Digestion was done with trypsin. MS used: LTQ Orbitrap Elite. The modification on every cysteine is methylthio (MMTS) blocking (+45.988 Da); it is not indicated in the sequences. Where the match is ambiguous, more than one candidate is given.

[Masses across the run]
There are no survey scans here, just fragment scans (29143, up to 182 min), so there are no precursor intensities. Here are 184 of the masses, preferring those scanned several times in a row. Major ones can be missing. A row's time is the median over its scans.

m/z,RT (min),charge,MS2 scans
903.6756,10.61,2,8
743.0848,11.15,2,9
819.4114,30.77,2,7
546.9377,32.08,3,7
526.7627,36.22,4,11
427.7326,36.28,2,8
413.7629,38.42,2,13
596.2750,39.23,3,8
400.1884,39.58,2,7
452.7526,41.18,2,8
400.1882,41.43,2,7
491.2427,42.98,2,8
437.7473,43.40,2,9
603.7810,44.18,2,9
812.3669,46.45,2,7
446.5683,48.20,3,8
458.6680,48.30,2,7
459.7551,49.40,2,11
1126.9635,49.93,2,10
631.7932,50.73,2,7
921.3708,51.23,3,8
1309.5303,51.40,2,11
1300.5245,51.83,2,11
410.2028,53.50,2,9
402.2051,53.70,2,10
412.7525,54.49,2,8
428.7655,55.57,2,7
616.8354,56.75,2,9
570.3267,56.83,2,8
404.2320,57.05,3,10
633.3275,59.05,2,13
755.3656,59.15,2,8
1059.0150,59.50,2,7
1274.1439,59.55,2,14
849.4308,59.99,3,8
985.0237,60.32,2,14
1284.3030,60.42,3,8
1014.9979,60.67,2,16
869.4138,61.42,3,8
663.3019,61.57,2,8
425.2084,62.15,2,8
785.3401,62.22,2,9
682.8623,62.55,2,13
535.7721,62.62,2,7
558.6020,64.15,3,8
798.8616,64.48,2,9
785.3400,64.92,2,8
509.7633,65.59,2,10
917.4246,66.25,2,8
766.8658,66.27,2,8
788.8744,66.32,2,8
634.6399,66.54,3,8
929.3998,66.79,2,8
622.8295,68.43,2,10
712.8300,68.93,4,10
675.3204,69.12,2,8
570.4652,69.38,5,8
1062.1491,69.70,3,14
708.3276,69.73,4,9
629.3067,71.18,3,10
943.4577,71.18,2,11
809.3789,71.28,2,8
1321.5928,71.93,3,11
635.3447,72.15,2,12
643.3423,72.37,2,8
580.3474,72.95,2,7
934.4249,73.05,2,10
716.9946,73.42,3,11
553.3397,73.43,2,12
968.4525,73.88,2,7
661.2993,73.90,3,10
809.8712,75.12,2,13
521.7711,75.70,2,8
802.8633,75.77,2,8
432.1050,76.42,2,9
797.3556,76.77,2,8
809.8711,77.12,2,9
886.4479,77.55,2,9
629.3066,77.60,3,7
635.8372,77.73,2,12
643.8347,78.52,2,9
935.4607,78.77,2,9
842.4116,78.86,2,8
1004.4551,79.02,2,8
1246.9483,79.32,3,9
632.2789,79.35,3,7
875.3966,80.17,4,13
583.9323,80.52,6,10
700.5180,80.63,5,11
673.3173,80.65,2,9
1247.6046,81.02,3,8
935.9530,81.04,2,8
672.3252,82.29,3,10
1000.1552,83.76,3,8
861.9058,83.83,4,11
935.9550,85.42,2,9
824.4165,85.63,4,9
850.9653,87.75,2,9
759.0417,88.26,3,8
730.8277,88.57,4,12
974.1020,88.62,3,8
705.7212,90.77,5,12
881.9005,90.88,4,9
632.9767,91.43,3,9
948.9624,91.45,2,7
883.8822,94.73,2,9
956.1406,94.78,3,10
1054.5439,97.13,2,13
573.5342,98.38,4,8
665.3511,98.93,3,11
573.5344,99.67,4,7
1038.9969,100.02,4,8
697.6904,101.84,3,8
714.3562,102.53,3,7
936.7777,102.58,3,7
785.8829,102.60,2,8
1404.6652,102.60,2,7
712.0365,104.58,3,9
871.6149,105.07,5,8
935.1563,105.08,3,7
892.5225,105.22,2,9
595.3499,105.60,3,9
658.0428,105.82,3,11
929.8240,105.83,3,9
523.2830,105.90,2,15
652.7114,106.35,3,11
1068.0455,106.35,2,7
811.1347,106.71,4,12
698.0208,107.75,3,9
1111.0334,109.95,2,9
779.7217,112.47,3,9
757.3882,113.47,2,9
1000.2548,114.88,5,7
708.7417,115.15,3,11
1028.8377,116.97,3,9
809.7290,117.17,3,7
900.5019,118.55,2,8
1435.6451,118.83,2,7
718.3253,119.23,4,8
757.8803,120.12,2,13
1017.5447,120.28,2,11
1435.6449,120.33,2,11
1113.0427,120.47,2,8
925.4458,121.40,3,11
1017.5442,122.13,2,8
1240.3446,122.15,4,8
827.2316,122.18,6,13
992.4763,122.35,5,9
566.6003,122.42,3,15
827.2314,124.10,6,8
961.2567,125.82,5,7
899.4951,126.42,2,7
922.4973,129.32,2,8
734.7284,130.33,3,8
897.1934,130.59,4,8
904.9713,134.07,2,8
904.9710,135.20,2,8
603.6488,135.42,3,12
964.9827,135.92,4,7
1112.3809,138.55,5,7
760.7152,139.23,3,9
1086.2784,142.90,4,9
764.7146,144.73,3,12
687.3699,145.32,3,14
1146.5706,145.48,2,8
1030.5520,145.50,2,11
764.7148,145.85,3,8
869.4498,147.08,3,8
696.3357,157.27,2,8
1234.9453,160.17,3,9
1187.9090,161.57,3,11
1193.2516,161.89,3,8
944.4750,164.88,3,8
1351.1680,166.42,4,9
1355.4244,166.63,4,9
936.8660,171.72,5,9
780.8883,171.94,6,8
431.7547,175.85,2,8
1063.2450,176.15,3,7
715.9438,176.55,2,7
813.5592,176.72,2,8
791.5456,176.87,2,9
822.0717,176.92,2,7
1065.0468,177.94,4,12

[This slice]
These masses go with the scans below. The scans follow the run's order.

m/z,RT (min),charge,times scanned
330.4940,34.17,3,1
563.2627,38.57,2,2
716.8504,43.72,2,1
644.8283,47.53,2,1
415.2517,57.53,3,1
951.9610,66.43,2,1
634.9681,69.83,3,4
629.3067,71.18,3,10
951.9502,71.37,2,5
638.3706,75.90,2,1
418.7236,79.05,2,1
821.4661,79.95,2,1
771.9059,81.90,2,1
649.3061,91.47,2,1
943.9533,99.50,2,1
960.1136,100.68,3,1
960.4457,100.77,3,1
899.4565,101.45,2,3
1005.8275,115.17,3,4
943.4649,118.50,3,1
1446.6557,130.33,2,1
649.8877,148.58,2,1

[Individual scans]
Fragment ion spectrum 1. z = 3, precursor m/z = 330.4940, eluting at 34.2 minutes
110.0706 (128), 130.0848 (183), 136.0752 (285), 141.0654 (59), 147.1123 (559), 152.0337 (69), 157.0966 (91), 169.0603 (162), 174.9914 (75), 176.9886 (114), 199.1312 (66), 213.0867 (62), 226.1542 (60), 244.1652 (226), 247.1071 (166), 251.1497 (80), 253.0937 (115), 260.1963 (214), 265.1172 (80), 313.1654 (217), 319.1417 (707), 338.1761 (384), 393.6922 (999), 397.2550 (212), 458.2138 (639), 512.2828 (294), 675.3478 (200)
Sequences that fit: {"GQEYDHLK": "almost certain"}
Fragment assignments: y1 +K (147.1123); y2 +L (260.1963); y3 +H (397.2550); y3²⁺ (199.1312); y4 +D (512.2828); y5 +Y (675.3478); y5²⁺ (338.1761); y1-NH3 (130.0848); y6-H2O²⁺ (393.6922); y7-NH3²⁺ (458.2138); b2-NH3 (169.0603); int. HL (251.1497); int. DH (253.0937); imm(H) (110.0706); imm(Y) (136.0752)

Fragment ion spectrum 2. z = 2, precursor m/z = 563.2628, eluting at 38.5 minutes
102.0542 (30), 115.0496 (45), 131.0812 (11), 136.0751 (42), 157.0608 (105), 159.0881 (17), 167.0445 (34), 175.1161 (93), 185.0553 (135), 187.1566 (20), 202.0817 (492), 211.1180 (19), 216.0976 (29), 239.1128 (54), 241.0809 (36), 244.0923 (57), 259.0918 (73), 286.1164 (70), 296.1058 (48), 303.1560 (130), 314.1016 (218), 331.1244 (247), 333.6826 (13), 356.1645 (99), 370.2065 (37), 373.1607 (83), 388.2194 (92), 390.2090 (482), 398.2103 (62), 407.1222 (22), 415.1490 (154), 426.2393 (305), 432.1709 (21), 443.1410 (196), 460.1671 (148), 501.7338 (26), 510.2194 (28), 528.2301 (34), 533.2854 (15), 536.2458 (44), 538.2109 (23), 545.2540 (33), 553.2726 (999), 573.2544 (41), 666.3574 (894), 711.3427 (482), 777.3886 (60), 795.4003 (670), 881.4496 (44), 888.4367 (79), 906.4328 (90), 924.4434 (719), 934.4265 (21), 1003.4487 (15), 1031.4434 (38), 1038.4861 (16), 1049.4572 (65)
Sequences that fit: {"SNEELYSQR": "almost certain"}
Fragment assignments: y3 +SQR (390.2090); y4 +Y (553.2726); y5 +L (666.3574); y5²⁺ (333.6826); y6 +E (795.4003); y7 +E (924.4434); y8 +N (1038.4861); b2 +SN (202.0817); b3 +E (331.1244); b4 +E (460.1671); b5 +L (573.2544); y4-NH3 (536.2458); y6-H2O (777.3886); y7-H2O (906.4328); b2-NH3 (185.0553); b3-NH3 (314.1016); b4-NH3 (443.1410); a4 (432.1709); a5 (545.2540); int. SQ (216.0976); int. EE-H2O (241.0809); int. NE (244.0923); int. EE (259.0918); imm(E) (102.0542); imm(Y) (136.0751)

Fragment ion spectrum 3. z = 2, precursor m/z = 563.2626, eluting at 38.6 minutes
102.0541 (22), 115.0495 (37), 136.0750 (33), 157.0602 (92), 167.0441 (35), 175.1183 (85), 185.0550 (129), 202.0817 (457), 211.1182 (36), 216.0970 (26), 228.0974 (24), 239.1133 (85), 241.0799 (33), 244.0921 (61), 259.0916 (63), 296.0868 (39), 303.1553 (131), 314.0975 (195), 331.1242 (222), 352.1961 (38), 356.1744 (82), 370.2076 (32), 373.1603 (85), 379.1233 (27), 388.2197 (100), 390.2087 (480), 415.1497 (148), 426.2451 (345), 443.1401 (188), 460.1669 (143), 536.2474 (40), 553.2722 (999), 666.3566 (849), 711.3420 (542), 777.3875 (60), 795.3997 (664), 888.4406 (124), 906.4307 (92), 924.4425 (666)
The same precursor as scan 2 and at about the same time. Recurring here: that scan's b2, b3, b4, y3, y4, y5, y6 and y7.
Sequences that fit: {"SNEELYSQR": "almost certain"}
Fragment assignments: y1 +R (175.1183); y3 +SQ (390.2087); y4 +Y (553.2722); y5 +L (666.3566); y6 +E (795.3997); y7 +E (924.4425); b2 +SN (202.0817); b3 +E (331.1242); b4 +E (460.1669); y4-NH3 (536.2474); y6-H2O (777.3875); y7-H2O (906.4307); b2-NH3 (185.0550); b3-NH3 (314.0975); b4-NH3 (443.1401); int. SQ (216.0970); int. EE-H2O (241.0799); int. NE (244.0921); int. EE (259.0916); imm(E) (102.0541); imm(Y) (136.0750)

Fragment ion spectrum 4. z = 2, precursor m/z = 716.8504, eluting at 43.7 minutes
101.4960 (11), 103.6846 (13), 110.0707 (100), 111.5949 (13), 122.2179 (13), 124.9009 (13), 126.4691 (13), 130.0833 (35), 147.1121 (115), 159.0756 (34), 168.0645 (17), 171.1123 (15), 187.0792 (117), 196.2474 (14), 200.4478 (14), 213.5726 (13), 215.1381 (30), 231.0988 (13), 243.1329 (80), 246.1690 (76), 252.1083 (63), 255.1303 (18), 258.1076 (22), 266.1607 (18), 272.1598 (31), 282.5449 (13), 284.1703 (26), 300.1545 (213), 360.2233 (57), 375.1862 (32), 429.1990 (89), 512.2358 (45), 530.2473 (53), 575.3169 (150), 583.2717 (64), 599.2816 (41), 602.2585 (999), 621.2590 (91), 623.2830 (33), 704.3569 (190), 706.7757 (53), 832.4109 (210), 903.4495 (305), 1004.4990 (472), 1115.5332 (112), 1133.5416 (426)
Sequences that fit: {"DAIETAQESQNVK": "almost certain"}
Fragment assignments: y1 +K (147.1121); y3 +NV (360.2233); y5 +SQ (575.3169); y6 +E (704.3569); y7 +Q (832.4109); y8 +A (903.4495); y9 +T (1004.4990); y10 +E (1133.5416); b3 +DAI (300.1545); b4 +E (429.1990); b5 +T (530.2473); y10-H2O (1115.5332); b5-H2O (512.2358); b6-H2O (583.2717); a2 (159.0756); a3 (272.1598); int. IE-CO (215.1381); int. ET (231.0988); int. IE (243.1329); int. QE (258.1076)

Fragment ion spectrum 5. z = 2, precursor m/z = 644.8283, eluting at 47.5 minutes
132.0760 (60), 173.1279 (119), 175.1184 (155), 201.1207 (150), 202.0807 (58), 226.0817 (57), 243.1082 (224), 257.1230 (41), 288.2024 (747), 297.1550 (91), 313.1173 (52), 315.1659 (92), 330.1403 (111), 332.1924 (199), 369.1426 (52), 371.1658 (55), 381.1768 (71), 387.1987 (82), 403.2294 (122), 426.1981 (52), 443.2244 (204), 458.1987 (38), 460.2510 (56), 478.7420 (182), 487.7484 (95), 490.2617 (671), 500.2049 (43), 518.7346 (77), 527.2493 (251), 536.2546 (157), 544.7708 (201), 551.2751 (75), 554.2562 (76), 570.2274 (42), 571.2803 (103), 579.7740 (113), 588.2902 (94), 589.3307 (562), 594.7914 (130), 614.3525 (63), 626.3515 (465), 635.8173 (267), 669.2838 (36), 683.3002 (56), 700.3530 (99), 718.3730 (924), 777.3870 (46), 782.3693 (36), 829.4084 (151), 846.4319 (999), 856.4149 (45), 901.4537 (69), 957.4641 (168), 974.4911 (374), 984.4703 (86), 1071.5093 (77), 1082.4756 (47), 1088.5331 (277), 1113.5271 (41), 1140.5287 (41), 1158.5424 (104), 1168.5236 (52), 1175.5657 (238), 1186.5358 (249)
Sequences that fit: {"LSNQQEVSDLR": "almost certain"}
Fragment assignments: y1 +R (175.1184); y2 +L (288.2024); y3 +D (403.2294); y4 +S (490.2617); y5 +V (589.3307); y6 +E (718.3730); y7 +Q (846.4319); y8 +Q (974.4911); y8²⁺ (487.7484); y9 +N (1088.5331); y9²⁺ (544.7708); y10 +S (1175.5657); y10²⁺ (588.2902); b2 +LS (201.1207); b3 +N (315.1659); b4 +Q (443.2244); b5 +Q (571.2803); y7-NH3 (829.4084); y8-NH3 (957.4641); y8-H2O²⁺ (478.7420); y9-NH3 (1071.5093); y9-NH3²⁺ (536.2546); y10-NH3 (1158.5424); y10-NH3²⁺ (579.7740); b3-H2O (297.1550); b4-NH3 (426.1981); b5-NH3 (554.2562); b6-NH3 (683.3002); b7-NH3 (782.3693); a2 (173.1279); precursor-H2O²⁺ (635.8173); int. SN (202.0807); int. NQ (243.1082); int. QQ (257.1230); int. SNQ (330.1403); int. NQQ (371.1658); int. SNQQ (458.1987)

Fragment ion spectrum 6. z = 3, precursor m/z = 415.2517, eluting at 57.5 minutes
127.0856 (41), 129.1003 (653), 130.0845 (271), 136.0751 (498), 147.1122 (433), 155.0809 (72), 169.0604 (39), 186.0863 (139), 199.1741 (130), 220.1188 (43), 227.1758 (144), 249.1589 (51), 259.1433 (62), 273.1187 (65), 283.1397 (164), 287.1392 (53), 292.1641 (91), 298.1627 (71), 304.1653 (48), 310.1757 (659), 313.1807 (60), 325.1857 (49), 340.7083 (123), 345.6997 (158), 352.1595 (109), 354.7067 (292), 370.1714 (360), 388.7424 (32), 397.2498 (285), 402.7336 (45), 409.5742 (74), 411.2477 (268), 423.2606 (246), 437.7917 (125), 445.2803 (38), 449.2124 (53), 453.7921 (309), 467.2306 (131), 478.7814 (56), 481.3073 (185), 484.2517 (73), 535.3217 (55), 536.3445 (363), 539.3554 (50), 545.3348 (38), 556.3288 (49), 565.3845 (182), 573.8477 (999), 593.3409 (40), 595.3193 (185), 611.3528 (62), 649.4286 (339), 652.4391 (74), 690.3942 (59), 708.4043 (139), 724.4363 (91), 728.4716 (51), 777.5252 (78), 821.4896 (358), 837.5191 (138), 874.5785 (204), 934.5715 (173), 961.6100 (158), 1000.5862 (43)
Sequences that fit: {"PGQSPKLLIYK": "highly likely"}
Fragment assignments: y1 +K (147.1122); y2 +Y (310.1757); y3 +I (423.2606); y4 +L (536.3445); y5 +L (649.4286); y6 +K (777.5252); y7 +P (874.5785); y7²⁺ (437.7917); y8 +S (961.6100); y8²⁺ (481.3073); y9²⁺ +Q (545.3348); y10²⁺ +G (573.8477); b2 +PG (155.0809); b3 +Q (283.1397); b4 +S (370.1714); b5 +P (467.2306); b6 +K (595.3193); b6²⁺ (298.1627); b7 +L (708.4043); b7²⁺ (354.7067); b8 +L (821.4896); b8²⁺ (411.2477); b9 +I (934.5715); y1-NH3 (130.0845); y2-H2O (292.1641); b4-H2O (352.1595); b5-H2O (449.2124); b7-H2O (690.3942); b7-H2O²⁺ (345.6997); b8-NH3²⁺ (402.7336); a2 (127.0856); precursor-NH3³⁺ (409.5742); int. GQ (186.0863); int. LL (227.1758); int. GQS (273.1187); int. PKLLIY (728.4716); imm(Y) (136.0751)

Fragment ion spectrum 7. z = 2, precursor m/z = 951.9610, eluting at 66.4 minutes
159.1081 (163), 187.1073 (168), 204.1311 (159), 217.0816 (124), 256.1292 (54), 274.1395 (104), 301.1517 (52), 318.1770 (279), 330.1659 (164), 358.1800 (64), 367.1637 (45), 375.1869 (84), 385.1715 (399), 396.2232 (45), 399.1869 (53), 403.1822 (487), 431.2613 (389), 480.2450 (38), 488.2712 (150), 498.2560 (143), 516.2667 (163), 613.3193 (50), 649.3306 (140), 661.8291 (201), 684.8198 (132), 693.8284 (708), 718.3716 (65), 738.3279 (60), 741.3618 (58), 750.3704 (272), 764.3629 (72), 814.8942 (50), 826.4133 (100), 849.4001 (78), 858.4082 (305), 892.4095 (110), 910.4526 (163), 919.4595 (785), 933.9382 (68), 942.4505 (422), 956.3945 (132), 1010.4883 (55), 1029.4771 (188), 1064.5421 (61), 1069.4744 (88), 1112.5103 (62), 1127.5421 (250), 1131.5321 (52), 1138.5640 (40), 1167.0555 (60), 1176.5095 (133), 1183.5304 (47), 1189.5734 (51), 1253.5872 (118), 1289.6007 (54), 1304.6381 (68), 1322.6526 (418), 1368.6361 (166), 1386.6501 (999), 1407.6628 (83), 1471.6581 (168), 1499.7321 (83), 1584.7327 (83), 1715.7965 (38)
Sequences that fit: {"VDSTIPFEFM(ox)MLVNDK at M+1": "less likely", "VDSTIPFEFMM(ox)LVNDK at M+1": "less likely"}
Fragment assignments (top candidate): y10 (1289.6007); y11 +P (1386.6501); y11²⁺ (693.8284); y12 +I (1499.7321); y12²⁺ (750.3704); b4 (403.1822); b5 +I (516.2667); b6 +P (613.3193); b10 (1183.5304); y7-NH3 (849.4001); y11-CH4SO (1322.6526); y11-H2O (1368.6361); y11-CH4SO²⁺ (661.8291); y11-H2O²⁺ (684.8198); y12-CH4SO²⁺ (718.3716); y12-H2O²⁺ (741.3618); b4-H2O (385.1715); b5-H2O (498.2560); a2 (187.1073); a3 (274.1395); a4 (375.1869); a5 (488.2712); precursor-CH4SO²⁺ (919.4595); precursor-H2O²⁺ (942.4505)

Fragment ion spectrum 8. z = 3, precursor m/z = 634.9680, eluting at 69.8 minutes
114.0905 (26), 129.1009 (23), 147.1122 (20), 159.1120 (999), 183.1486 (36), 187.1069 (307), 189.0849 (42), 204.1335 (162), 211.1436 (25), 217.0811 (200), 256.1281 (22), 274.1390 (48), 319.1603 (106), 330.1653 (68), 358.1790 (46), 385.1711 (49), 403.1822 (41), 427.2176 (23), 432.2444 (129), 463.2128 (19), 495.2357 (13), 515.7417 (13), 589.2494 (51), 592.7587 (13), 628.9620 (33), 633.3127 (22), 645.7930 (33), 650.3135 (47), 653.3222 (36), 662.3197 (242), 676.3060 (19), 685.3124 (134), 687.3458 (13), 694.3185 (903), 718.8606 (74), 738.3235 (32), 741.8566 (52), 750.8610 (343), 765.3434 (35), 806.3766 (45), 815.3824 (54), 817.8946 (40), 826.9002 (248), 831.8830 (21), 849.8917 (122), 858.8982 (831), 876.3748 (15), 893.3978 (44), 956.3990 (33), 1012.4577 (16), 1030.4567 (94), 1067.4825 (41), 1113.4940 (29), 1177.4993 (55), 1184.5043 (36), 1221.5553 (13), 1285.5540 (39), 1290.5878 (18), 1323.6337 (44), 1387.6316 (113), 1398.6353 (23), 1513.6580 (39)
Sequences that fit: {"VDSTIPFEFM(ox)MLVN(deam)DK": "less likely", "VDSTIPFEFMM(ox)LVN(deam)DK": "less likely"}
Fragment assignments (top candidate): y1 +K (147.1122); y3²⁺ +N(deam)D (189.0849); y10 (1290.5878); y10²⁺ (645.7930); y11 +P (1387.6316); y11²⁺ (694.3185); y12²⁺ +I (750.8610); b4 (403.1822); y1-H2O (129.1009); y11-CH4SO (1323.6337); y11-CH4SO²⁺ (662.3197); y11-H2O²⁺ (685.3124); y12-CH4SO²⁺ (718.8606); y12-H2O²⁺ (741.8566); y15-H2O²⁺ (893.3978); b4-H2O (385.1711); a2 (187.1069); a3 (274.1390); precursor-H2O³⁺ (628.9620)

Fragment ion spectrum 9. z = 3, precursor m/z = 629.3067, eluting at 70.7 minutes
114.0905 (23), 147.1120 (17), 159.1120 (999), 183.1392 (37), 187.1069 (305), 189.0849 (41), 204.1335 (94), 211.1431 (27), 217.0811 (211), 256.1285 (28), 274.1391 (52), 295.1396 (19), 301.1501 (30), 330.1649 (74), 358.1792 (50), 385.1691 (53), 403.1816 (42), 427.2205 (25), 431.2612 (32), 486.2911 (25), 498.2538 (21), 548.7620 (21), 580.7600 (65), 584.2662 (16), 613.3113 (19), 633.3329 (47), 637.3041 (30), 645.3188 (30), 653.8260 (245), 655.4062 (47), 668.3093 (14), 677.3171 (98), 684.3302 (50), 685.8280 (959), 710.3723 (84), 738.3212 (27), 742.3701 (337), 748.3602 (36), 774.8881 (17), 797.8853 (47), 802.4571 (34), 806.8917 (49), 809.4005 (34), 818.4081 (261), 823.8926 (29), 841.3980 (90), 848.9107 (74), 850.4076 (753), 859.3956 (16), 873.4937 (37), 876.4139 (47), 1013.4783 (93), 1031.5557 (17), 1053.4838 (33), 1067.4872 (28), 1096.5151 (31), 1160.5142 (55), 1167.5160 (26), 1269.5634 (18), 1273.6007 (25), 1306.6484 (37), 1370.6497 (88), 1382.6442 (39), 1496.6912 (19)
Sequences that fit: {"VDSTIPFEFMMLVNDK": "highly likely"}
Fragment assignments: y1 +K (147.1120); y7 (850.4076); y10 +FEF (1273.6007); y10²⁺ (637.3041); y11 +P (1370.6497); y11²⁺ (685.8280); y12²⁺ +I (742.3701); b4 (403.1816); b6 +IP (613.3113); b10 (1167.5160); y3-H2O (358.1792); y11-NH3²⁺ (677.3171); b4-H2O (385.1691); b5-H2O (498.2538); a2 (187.1069); a3 (274.1391); int. ST (189.0849); int. IP (211.1431)

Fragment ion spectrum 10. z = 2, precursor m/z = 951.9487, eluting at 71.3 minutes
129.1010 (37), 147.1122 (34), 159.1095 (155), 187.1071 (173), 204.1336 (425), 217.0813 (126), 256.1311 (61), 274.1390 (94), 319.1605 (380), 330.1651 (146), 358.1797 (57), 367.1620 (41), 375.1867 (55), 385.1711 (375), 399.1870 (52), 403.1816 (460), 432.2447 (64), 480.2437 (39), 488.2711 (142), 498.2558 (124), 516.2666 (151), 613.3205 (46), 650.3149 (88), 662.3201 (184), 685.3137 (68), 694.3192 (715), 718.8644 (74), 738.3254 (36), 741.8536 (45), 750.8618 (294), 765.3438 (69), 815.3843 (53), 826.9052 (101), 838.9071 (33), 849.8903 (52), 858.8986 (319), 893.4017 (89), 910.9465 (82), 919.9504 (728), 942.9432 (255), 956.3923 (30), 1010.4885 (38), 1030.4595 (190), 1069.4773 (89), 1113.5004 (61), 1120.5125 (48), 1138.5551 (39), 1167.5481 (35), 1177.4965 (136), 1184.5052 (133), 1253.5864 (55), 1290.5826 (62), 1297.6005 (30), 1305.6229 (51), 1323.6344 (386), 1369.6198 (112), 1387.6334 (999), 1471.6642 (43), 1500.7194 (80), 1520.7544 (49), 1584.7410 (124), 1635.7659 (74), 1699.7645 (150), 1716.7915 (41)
Sequences that fit: no peptide assigned

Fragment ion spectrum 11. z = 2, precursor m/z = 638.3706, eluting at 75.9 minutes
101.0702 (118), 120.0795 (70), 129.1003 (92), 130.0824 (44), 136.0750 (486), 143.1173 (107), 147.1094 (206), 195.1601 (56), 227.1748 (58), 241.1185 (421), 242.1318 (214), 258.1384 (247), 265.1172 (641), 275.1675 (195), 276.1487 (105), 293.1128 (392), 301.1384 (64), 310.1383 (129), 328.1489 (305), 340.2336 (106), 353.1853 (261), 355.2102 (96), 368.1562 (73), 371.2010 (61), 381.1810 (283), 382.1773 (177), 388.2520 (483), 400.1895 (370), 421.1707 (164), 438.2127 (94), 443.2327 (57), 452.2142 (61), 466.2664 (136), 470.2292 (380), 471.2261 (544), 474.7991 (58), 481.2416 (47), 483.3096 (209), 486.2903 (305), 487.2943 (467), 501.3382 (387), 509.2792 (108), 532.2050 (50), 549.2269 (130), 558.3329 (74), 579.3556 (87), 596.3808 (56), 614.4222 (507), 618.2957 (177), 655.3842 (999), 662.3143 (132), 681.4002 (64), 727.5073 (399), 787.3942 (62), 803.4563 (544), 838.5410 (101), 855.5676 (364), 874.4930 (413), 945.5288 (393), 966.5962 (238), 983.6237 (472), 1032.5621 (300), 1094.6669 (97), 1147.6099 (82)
Sequences that fit: {"YEQQILILQK": "almost certain"}
Fragment assignments: y2 +QK (275.1675); y3 +L (388.2520); y4 +I (501.3382); y5 +L (614.4222); y6 +I (727.5073); y7 +Q (855.5676); y8 +Q (983.6237); b2 +YE (293.1128); b3 +Q (421.1707); b4 +Q (549.2269); b5 +I (662.3143); y1-H2O (129.1003); y7-NH3 (838.5410); y8-NH3 (966.5962); y9-H2O (1094.6669); b4-NH3 (532.2050); a2 (265.1172); imm(Q) (101.0702); imm(Y) (136.0750)

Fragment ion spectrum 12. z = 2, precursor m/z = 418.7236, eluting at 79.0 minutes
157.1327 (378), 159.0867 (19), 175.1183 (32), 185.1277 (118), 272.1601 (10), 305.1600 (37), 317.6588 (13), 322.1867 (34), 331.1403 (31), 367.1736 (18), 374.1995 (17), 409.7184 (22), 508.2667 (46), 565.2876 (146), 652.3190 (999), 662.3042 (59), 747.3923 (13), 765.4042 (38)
Sequences that fit: {"ALSGWFR": "about even", "AISGWFR": "about even"}
Fragment assignments (top candidate): y1 +R (175.1183); y2 +F (322.1867); y3 +W (508.2667); y4 +G (565.2876); y5 +S (652.3190); y6 +L (765.4042); b2 +AL (185.1277); b3 +S (272.1601); y2-NH3 (305.1600); y5-H2O²⁺ (317.6588); y6-H2O (747.3923); y6-H2O²⁺ (374.1995); a2 (157.1327); precursor-H2O²⁺ (409.7184); int. SGW (331.1403)

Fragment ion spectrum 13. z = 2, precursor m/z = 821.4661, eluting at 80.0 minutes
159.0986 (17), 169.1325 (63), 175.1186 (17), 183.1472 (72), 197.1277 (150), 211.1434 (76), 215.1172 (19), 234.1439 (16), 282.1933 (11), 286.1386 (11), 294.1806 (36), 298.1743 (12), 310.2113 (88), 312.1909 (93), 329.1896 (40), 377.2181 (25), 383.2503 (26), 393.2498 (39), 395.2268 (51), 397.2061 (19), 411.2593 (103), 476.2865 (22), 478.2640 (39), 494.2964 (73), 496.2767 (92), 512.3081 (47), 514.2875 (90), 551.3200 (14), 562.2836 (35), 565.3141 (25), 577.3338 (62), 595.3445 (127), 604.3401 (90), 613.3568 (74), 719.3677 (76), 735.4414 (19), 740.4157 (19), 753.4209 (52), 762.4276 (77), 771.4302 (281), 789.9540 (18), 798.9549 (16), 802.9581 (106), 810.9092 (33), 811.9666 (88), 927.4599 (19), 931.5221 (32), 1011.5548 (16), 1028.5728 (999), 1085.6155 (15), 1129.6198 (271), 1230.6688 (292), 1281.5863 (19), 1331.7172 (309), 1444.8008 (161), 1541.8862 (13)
Sequences that fit: {"VPLTTTPLVDSQITR at M+1": "almost certain"}
Fragment assignments: y1 +R (175.1186); y5 (604.3401); y6 +D (719.3677); y8 +LV (931.5221); y9 +P (1028.5728); y10 +T (1129.6198); y10²⁺ (565.3141); y11 +T (1230.6688); y12 +T (1331.7172); y13 +L (1444.8008); y14²⁺ +P (771.4302); b2 +VP (197.1277); b3 +L (310.2113); b4 +T (411.2593); b5 +T (512.3081); b6 +T (613.3568); y9-NH3 (1011.5548); y14-H2O²⁺ (762.4276); b4-H2O (393.2498); b5-H2O (494.2964); b6-H2O (595.3445); a2 (169.1325); precursor-H2O²⁺ (811.9666); int. PL-CO (183.1472); int. PL (211.1434); int. PLT-H2O (294.1806); int. PLT (312.1909); int. PLTTT (514.2875)

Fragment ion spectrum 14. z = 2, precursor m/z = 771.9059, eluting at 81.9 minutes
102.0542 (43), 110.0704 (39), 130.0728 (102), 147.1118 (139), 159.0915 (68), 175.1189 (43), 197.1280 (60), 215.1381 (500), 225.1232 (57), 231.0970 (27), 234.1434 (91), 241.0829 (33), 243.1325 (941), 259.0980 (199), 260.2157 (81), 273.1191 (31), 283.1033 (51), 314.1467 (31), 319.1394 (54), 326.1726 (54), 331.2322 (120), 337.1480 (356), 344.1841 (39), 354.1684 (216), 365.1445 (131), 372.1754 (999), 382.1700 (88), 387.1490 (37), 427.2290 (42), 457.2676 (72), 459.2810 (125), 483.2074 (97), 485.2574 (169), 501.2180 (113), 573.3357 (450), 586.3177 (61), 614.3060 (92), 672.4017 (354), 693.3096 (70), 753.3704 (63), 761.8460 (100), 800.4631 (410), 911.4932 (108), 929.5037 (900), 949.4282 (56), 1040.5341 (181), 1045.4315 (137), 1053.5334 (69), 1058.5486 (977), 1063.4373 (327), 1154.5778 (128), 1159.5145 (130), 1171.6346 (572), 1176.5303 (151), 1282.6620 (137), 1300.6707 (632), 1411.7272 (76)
Sequences that fit: {"IEELEEQVNQALK": "almost certain"}
Fragment assignments: y1 +K (147.1118); y3 +AL (331.2322); y5 +NQ (573.3357); y6 +V (672.4017); y7 +Q (800.4631); y8 +E (929.5037); y9 +E (1058.5486); y10 +L (1171.6346); y10²⁺ (586.3177); y11 +E (1300.6707); b2 +IE (243.1325); b3 +E (372.1754); b4 +L (485.2574); b5 +E (614.3060); y8-H2O (911.4932); y9-H2O (1040.5341); y11-H2O (1282.6620); y12-H2O (1411.7272); b2-H2O (225.1232); b3-H2O (354.1684); a2 (215.1381); a3 (344.1841); a4 (457.2676); int. NQA (314.1467); int. EEQ (387.1490); int. NQAL (427.2290); int. EELE (501.2180); imm(E) (102.0542)

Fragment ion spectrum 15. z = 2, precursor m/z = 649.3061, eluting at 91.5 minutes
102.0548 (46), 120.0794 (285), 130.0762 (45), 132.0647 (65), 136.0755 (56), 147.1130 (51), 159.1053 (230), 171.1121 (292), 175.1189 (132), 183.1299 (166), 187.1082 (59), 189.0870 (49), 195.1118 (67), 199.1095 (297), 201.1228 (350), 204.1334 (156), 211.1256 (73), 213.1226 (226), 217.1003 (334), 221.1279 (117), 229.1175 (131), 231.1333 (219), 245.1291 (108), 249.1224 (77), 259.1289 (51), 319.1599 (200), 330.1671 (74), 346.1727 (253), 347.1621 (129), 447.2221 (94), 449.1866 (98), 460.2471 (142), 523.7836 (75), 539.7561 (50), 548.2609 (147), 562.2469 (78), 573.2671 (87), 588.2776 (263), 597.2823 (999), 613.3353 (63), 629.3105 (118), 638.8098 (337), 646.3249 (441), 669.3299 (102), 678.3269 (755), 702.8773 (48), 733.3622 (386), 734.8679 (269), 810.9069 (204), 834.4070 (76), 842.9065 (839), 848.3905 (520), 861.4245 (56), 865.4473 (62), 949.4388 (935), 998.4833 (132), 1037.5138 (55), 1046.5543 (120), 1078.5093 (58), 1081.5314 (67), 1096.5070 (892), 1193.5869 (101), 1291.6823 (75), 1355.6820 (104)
Sequences that fit: {"TPFTDSWLGDR at M+3": "highly likely"}
Fragment assignments: y1 +R (175.1189); y3 +GD (347.1621); y4 +L (460.2471); y5 +W (646.3249); y6 +S (733.3622); y7 +D (848.3905); y8 +T (949.4388); y9 +F (1096.5070); y10²⁺ +P (597.2823); b2 +TP (199.1095); b3 +F (346.1727); b4 +T (447.2221); b5 +D (562.2469); y5-NH3 (629.3105); y9-H2O (1078.5093); y9-H2O²⁺ (539.7561); y10-H2O²⁺ (588.2776); a2 (171.1121); precursor-H2O²⁺ (638.8098); int. FT-CO (221.1279); int. PF (245.1291); int. FT (249.1224); imm(F) (120.0794)

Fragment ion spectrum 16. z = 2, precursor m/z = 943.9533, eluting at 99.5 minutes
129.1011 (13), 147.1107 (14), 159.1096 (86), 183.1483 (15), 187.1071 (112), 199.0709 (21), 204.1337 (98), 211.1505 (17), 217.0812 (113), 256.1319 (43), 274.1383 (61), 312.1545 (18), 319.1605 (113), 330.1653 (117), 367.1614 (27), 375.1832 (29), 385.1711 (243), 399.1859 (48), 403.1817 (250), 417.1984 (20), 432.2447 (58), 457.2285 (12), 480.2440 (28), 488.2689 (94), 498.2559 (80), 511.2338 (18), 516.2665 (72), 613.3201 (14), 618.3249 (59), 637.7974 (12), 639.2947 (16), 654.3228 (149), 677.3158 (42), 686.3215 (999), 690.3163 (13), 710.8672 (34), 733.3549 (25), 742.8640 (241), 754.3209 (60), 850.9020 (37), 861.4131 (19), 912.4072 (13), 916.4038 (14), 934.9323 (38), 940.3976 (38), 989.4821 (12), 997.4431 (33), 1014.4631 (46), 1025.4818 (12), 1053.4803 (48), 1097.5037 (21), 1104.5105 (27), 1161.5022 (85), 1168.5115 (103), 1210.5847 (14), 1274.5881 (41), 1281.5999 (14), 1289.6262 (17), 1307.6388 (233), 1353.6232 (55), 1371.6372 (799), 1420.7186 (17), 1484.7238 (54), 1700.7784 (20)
Sequences that fit: not identified

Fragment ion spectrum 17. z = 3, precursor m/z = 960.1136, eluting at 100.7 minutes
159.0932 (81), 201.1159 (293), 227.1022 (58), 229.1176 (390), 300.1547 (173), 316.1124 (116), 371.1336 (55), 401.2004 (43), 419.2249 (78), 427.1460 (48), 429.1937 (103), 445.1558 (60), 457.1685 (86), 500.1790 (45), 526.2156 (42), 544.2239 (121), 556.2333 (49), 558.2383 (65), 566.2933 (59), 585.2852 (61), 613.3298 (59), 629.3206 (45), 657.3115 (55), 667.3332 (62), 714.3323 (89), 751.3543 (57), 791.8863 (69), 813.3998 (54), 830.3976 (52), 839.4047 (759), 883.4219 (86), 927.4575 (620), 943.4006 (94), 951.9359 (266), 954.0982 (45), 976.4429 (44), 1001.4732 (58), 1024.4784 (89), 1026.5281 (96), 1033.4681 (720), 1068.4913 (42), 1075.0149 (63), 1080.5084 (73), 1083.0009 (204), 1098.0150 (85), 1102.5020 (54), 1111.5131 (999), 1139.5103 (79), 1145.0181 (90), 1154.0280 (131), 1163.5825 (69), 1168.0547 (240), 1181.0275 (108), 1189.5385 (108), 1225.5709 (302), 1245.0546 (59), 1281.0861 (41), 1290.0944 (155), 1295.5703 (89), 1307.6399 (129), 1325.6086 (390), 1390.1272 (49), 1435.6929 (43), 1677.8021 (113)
Sequences that fit: {"VEAEDVGVYYCAHNLELPYTFGGGTK": "highly likely"}
Fragment assignments: y5 (419.2249); y6 +F (566.2933); y7 +T (667.3332); y8 +Y (830.3976); y9 +P (927.4575); y11²⁺ +EL (585.2852); y21²⁺ (1168.0547); y22²⁺ +D (1225.5709); y23²⁺ +E (1290.0944); y24²⁺ +A (1325.6086); y25²⁺ +E (1390.1272); b2 +VE (229.1176); b3 +A (300.1547); b4 +E (429.1937); b5 +D (544.2239); b17²⁺ (976.4429); y23-H2O²⁺ (1281.0861); b5-H2O (526.2156); a4 (401.2004); precursor-H2O³⁺ (954.0982); int. AED (316.1124); int. EAED (445.1558)

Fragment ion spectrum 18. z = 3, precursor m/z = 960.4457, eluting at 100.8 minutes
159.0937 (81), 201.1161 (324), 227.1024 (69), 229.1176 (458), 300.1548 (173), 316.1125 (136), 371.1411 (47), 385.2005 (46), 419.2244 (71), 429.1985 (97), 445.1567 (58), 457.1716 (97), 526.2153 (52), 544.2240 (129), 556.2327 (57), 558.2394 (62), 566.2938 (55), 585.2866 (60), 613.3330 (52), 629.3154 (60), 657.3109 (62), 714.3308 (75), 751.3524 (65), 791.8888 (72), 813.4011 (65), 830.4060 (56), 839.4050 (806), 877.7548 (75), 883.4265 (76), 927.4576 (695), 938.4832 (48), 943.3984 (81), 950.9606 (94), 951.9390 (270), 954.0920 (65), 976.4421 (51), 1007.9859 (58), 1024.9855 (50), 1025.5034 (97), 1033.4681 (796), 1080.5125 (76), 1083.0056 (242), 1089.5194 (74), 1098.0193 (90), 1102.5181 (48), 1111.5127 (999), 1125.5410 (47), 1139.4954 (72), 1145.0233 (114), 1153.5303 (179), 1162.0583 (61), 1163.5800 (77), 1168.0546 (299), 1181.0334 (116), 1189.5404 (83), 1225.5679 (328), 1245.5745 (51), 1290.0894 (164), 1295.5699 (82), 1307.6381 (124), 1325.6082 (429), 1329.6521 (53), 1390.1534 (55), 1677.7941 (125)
Sequences that fit: {"VEAEDVGVYYCAHNLELPYTFGGGTK at M+1": "highly likely"}
Fragment assignments: y5 (419.2244); y6 +F (566.2938); y8 +YT (830.4060); y9 +P (927.4576); y11²⁺ +EL (585.2866); y21²⁺ (1168.0546); y22²⁺ +D (1225.5679); y23²⁺ +E (1290.0894); y24²⁺ +A (1325.6082); b2 +VE (229.1176); b3 +A (300.1548); b4 +E (429.1985); b5 +D (544.2240); b17²⁺ (976.4421); b5-H2O (526.2153); precursor-H2O³⁺ (954.0920); int. AED (316.1125); int. EAED (445.1567)

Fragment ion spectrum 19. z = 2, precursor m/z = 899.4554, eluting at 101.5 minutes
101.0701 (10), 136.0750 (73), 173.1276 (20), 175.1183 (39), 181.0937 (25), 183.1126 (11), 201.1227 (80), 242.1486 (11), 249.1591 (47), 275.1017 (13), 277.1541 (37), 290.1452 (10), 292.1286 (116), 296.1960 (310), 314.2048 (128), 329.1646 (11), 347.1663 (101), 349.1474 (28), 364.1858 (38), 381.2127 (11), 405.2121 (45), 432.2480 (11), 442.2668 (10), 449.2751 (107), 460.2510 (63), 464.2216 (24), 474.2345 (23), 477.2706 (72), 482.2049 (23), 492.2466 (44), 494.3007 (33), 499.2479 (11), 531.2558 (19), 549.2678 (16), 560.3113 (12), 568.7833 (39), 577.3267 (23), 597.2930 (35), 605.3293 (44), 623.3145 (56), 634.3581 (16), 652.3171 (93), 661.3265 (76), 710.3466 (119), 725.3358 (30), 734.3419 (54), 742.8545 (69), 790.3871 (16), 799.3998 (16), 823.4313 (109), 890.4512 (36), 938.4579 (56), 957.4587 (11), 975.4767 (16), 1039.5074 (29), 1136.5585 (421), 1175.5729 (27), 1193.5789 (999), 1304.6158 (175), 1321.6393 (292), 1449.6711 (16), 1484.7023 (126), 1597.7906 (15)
Sequences that fit: none found

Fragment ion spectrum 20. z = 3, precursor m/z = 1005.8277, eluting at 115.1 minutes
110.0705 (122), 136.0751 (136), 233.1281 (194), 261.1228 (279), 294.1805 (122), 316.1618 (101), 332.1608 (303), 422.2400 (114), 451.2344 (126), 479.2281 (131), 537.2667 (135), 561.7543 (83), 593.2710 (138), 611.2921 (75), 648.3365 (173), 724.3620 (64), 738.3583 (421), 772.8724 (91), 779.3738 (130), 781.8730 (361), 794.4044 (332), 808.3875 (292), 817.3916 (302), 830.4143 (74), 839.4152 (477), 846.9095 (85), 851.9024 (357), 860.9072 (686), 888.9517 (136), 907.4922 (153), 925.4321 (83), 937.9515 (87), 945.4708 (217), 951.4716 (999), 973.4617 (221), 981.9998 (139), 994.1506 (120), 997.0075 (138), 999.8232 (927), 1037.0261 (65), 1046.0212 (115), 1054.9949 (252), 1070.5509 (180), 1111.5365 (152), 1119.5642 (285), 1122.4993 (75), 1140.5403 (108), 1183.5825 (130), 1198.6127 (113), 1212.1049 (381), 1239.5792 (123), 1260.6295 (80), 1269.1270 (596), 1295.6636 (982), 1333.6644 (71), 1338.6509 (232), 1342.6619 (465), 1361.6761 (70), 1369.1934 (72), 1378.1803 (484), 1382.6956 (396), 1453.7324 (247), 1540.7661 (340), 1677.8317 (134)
Sequences that fit: {"YPAFNGQFQSVVHSASPGAYIGSIDQFK": "highly likely", "PYAFNGQFQSVVHSASPGAYIGSIDQFK": "less likely"}
Fragment assignments (top candidate): y2 +FK (294.1805); y3 +Q (422.2400); y4 +D (537.2667); y7 +GSI (794.4044); y8 +I (907.4922); y9 +Y (1070.5509); y11 +GA (1198.6127); y12 +P (1295.6636); y12²⁺ (648.3365); y13 +S (1382.6956); y14 +A (1453.7324); y15 +S (1540.7661); y16 +H (1677.8317); y16²⁺ (839.4152); y17²⁺ +V (888.9517); y19²⁺ +SV (981.9998); y20²⁺ +Q (1046.0212); y21²⁺ +F (1119.5642); y23²⁺ +GQ (1212.1049); y24²⁺ +N (1269.1270); y25²⁺ +F (1342.6619); y26²⁺ +A (1378.1803); y27³⁺ +P (951.4716); b2 +YP (261.1228); b3 +A (332.1608); b4 +F (479.2281); b5 +N (593.2710); b11 (1239.5792); b12 +V (1338.6509); b13²⁺ +H (738.3583); b14²⁺ +S (781.8730); b15²⁺ +A (817.3916); b16²⁺ +S (860.9072); b18²⁺ +PG (937.9515); b19²⁺ +A (973.4617); b20²⁺ +Y (1054.9949); b21²⁺ +I (1111.5365); y16-H2O²⁺ (830.4143); y20-H2O²⁺ (1037.0261); y25-H2O²⁺ (1333.6644); b10-H2O (1122.4993); b14-H2O²⁺ (772.8724); b15-H2O²⁺ (808.3875); b16-H2O²⁺ (851.9024); a2 (233.1281); a4 (451.2344); precursor-H2O³⁺ (999.8232); imm(H) (110.0705); imm(Y) (136.0751)

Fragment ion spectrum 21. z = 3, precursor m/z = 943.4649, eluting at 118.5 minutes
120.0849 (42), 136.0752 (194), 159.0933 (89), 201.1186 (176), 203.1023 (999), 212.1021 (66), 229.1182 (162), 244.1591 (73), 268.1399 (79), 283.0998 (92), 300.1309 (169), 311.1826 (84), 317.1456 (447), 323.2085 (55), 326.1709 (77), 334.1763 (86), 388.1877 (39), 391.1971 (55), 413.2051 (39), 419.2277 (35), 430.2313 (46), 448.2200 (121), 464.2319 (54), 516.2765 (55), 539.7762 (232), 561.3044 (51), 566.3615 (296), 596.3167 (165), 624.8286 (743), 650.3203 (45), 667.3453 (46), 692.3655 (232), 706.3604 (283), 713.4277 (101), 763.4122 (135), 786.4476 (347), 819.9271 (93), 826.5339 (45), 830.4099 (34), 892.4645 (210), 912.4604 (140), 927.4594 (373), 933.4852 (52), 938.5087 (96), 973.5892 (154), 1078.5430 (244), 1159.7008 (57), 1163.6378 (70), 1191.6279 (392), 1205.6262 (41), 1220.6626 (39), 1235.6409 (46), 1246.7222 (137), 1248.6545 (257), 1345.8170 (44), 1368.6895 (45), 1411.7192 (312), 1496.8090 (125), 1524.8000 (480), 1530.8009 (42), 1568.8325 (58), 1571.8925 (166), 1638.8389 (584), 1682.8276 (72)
Sequences that fit: no peptide assigned

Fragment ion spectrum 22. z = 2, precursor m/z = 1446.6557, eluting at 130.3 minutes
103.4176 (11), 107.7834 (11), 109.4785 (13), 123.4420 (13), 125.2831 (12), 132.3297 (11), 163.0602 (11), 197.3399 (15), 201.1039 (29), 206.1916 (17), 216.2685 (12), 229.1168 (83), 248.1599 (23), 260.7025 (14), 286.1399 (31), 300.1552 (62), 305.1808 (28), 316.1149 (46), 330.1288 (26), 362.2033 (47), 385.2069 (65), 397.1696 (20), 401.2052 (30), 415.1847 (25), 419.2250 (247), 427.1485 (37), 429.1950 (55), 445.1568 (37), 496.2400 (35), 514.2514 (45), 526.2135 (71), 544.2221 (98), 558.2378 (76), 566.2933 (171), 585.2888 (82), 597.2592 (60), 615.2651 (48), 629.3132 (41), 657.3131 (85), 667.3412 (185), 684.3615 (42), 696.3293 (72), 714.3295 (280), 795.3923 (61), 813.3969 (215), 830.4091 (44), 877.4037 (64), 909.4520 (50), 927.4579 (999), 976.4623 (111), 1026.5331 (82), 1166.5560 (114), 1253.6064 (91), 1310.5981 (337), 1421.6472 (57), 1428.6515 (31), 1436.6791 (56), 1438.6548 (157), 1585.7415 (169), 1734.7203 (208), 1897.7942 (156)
Sequences that fit: unidentified

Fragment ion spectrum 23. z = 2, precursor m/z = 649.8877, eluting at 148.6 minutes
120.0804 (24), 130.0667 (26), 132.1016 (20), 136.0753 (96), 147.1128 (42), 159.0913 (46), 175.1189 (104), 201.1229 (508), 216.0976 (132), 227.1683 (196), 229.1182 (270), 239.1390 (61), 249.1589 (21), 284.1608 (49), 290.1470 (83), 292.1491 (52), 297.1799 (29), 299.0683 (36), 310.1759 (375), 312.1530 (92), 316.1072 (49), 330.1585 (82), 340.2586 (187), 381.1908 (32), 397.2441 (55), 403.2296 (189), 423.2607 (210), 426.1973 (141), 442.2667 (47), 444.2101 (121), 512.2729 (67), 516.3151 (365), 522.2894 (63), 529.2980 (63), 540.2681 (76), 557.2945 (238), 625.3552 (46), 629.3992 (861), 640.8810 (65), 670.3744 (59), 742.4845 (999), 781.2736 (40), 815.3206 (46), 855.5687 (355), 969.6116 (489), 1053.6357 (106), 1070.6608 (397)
Sequences that fit: {"DLTNLILLLDR": "almost certain"}
Fragment assignments: y1 +R (175.1189); y2 +D (290.1470); y3 +L (403.2296); y4 +L (516.3151); y5 +L (629.3992); y6 +I (742.4845); y7 +L (855.5687); y8 +N (969.6116); y9 +T (1070.6608); b2 +DL (229.1182); b4 +TN (444.2101); b5 +L (557.2945); b6 +I (670.3744); y9-NH3 (1053.6357); b3-H2O (312.1530); b4-H2O (426.1973); b5-NH3 (540.2681); a2 (201.1229); a5 (529.2980); precursor-H2O²⁺ (640.8810); int. TN (216.0976); int. LIL (340.2586); int. LTNL (442.2667)

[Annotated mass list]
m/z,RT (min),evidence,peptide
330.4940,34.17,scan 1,GQEYDHLK
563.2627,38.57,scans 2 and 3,SNEELYSQR
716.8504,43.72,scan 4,DAIETAQESQNVK
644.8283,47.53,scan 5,LSNQQEVSDLR
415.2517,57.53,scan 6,PGQSPKLLIYK
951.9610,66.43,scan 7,VDSTIPFEFM(ox)MLVNDK at M+1 (only a guess)
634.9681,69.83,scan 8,VDSTIPFEFM(ox)MLVN(deam)DK (only a guess)
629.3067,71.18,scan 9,VDSTIPFEFMMLVNDK
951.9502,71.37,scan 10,no label
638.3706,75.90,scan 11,YEQQILILQK
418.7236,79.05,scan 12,ALSGWFR (I or L uncertain)
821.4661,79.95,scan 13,VPLTTTPLVDSQITR at M+1
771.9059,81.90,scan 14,IEELEEQVNQALK
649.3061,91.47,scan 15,TPFTDSWLGDR at M+3
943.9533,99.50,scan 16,no label
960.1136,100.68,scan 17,VEAEDVGVYYCAHNLELPYTFGGGTK
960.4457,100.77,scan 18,VEAEDVGVYYCAHNLELPYTFGGGTK at M+1
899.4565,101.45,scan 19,no label
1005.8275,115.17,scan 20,YPAFNGQFQSVVHSASPGAYIGSIDQFK
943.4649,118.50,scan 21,no label
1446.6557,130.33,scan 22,no label
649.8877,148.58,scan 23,DLTNLILLLDR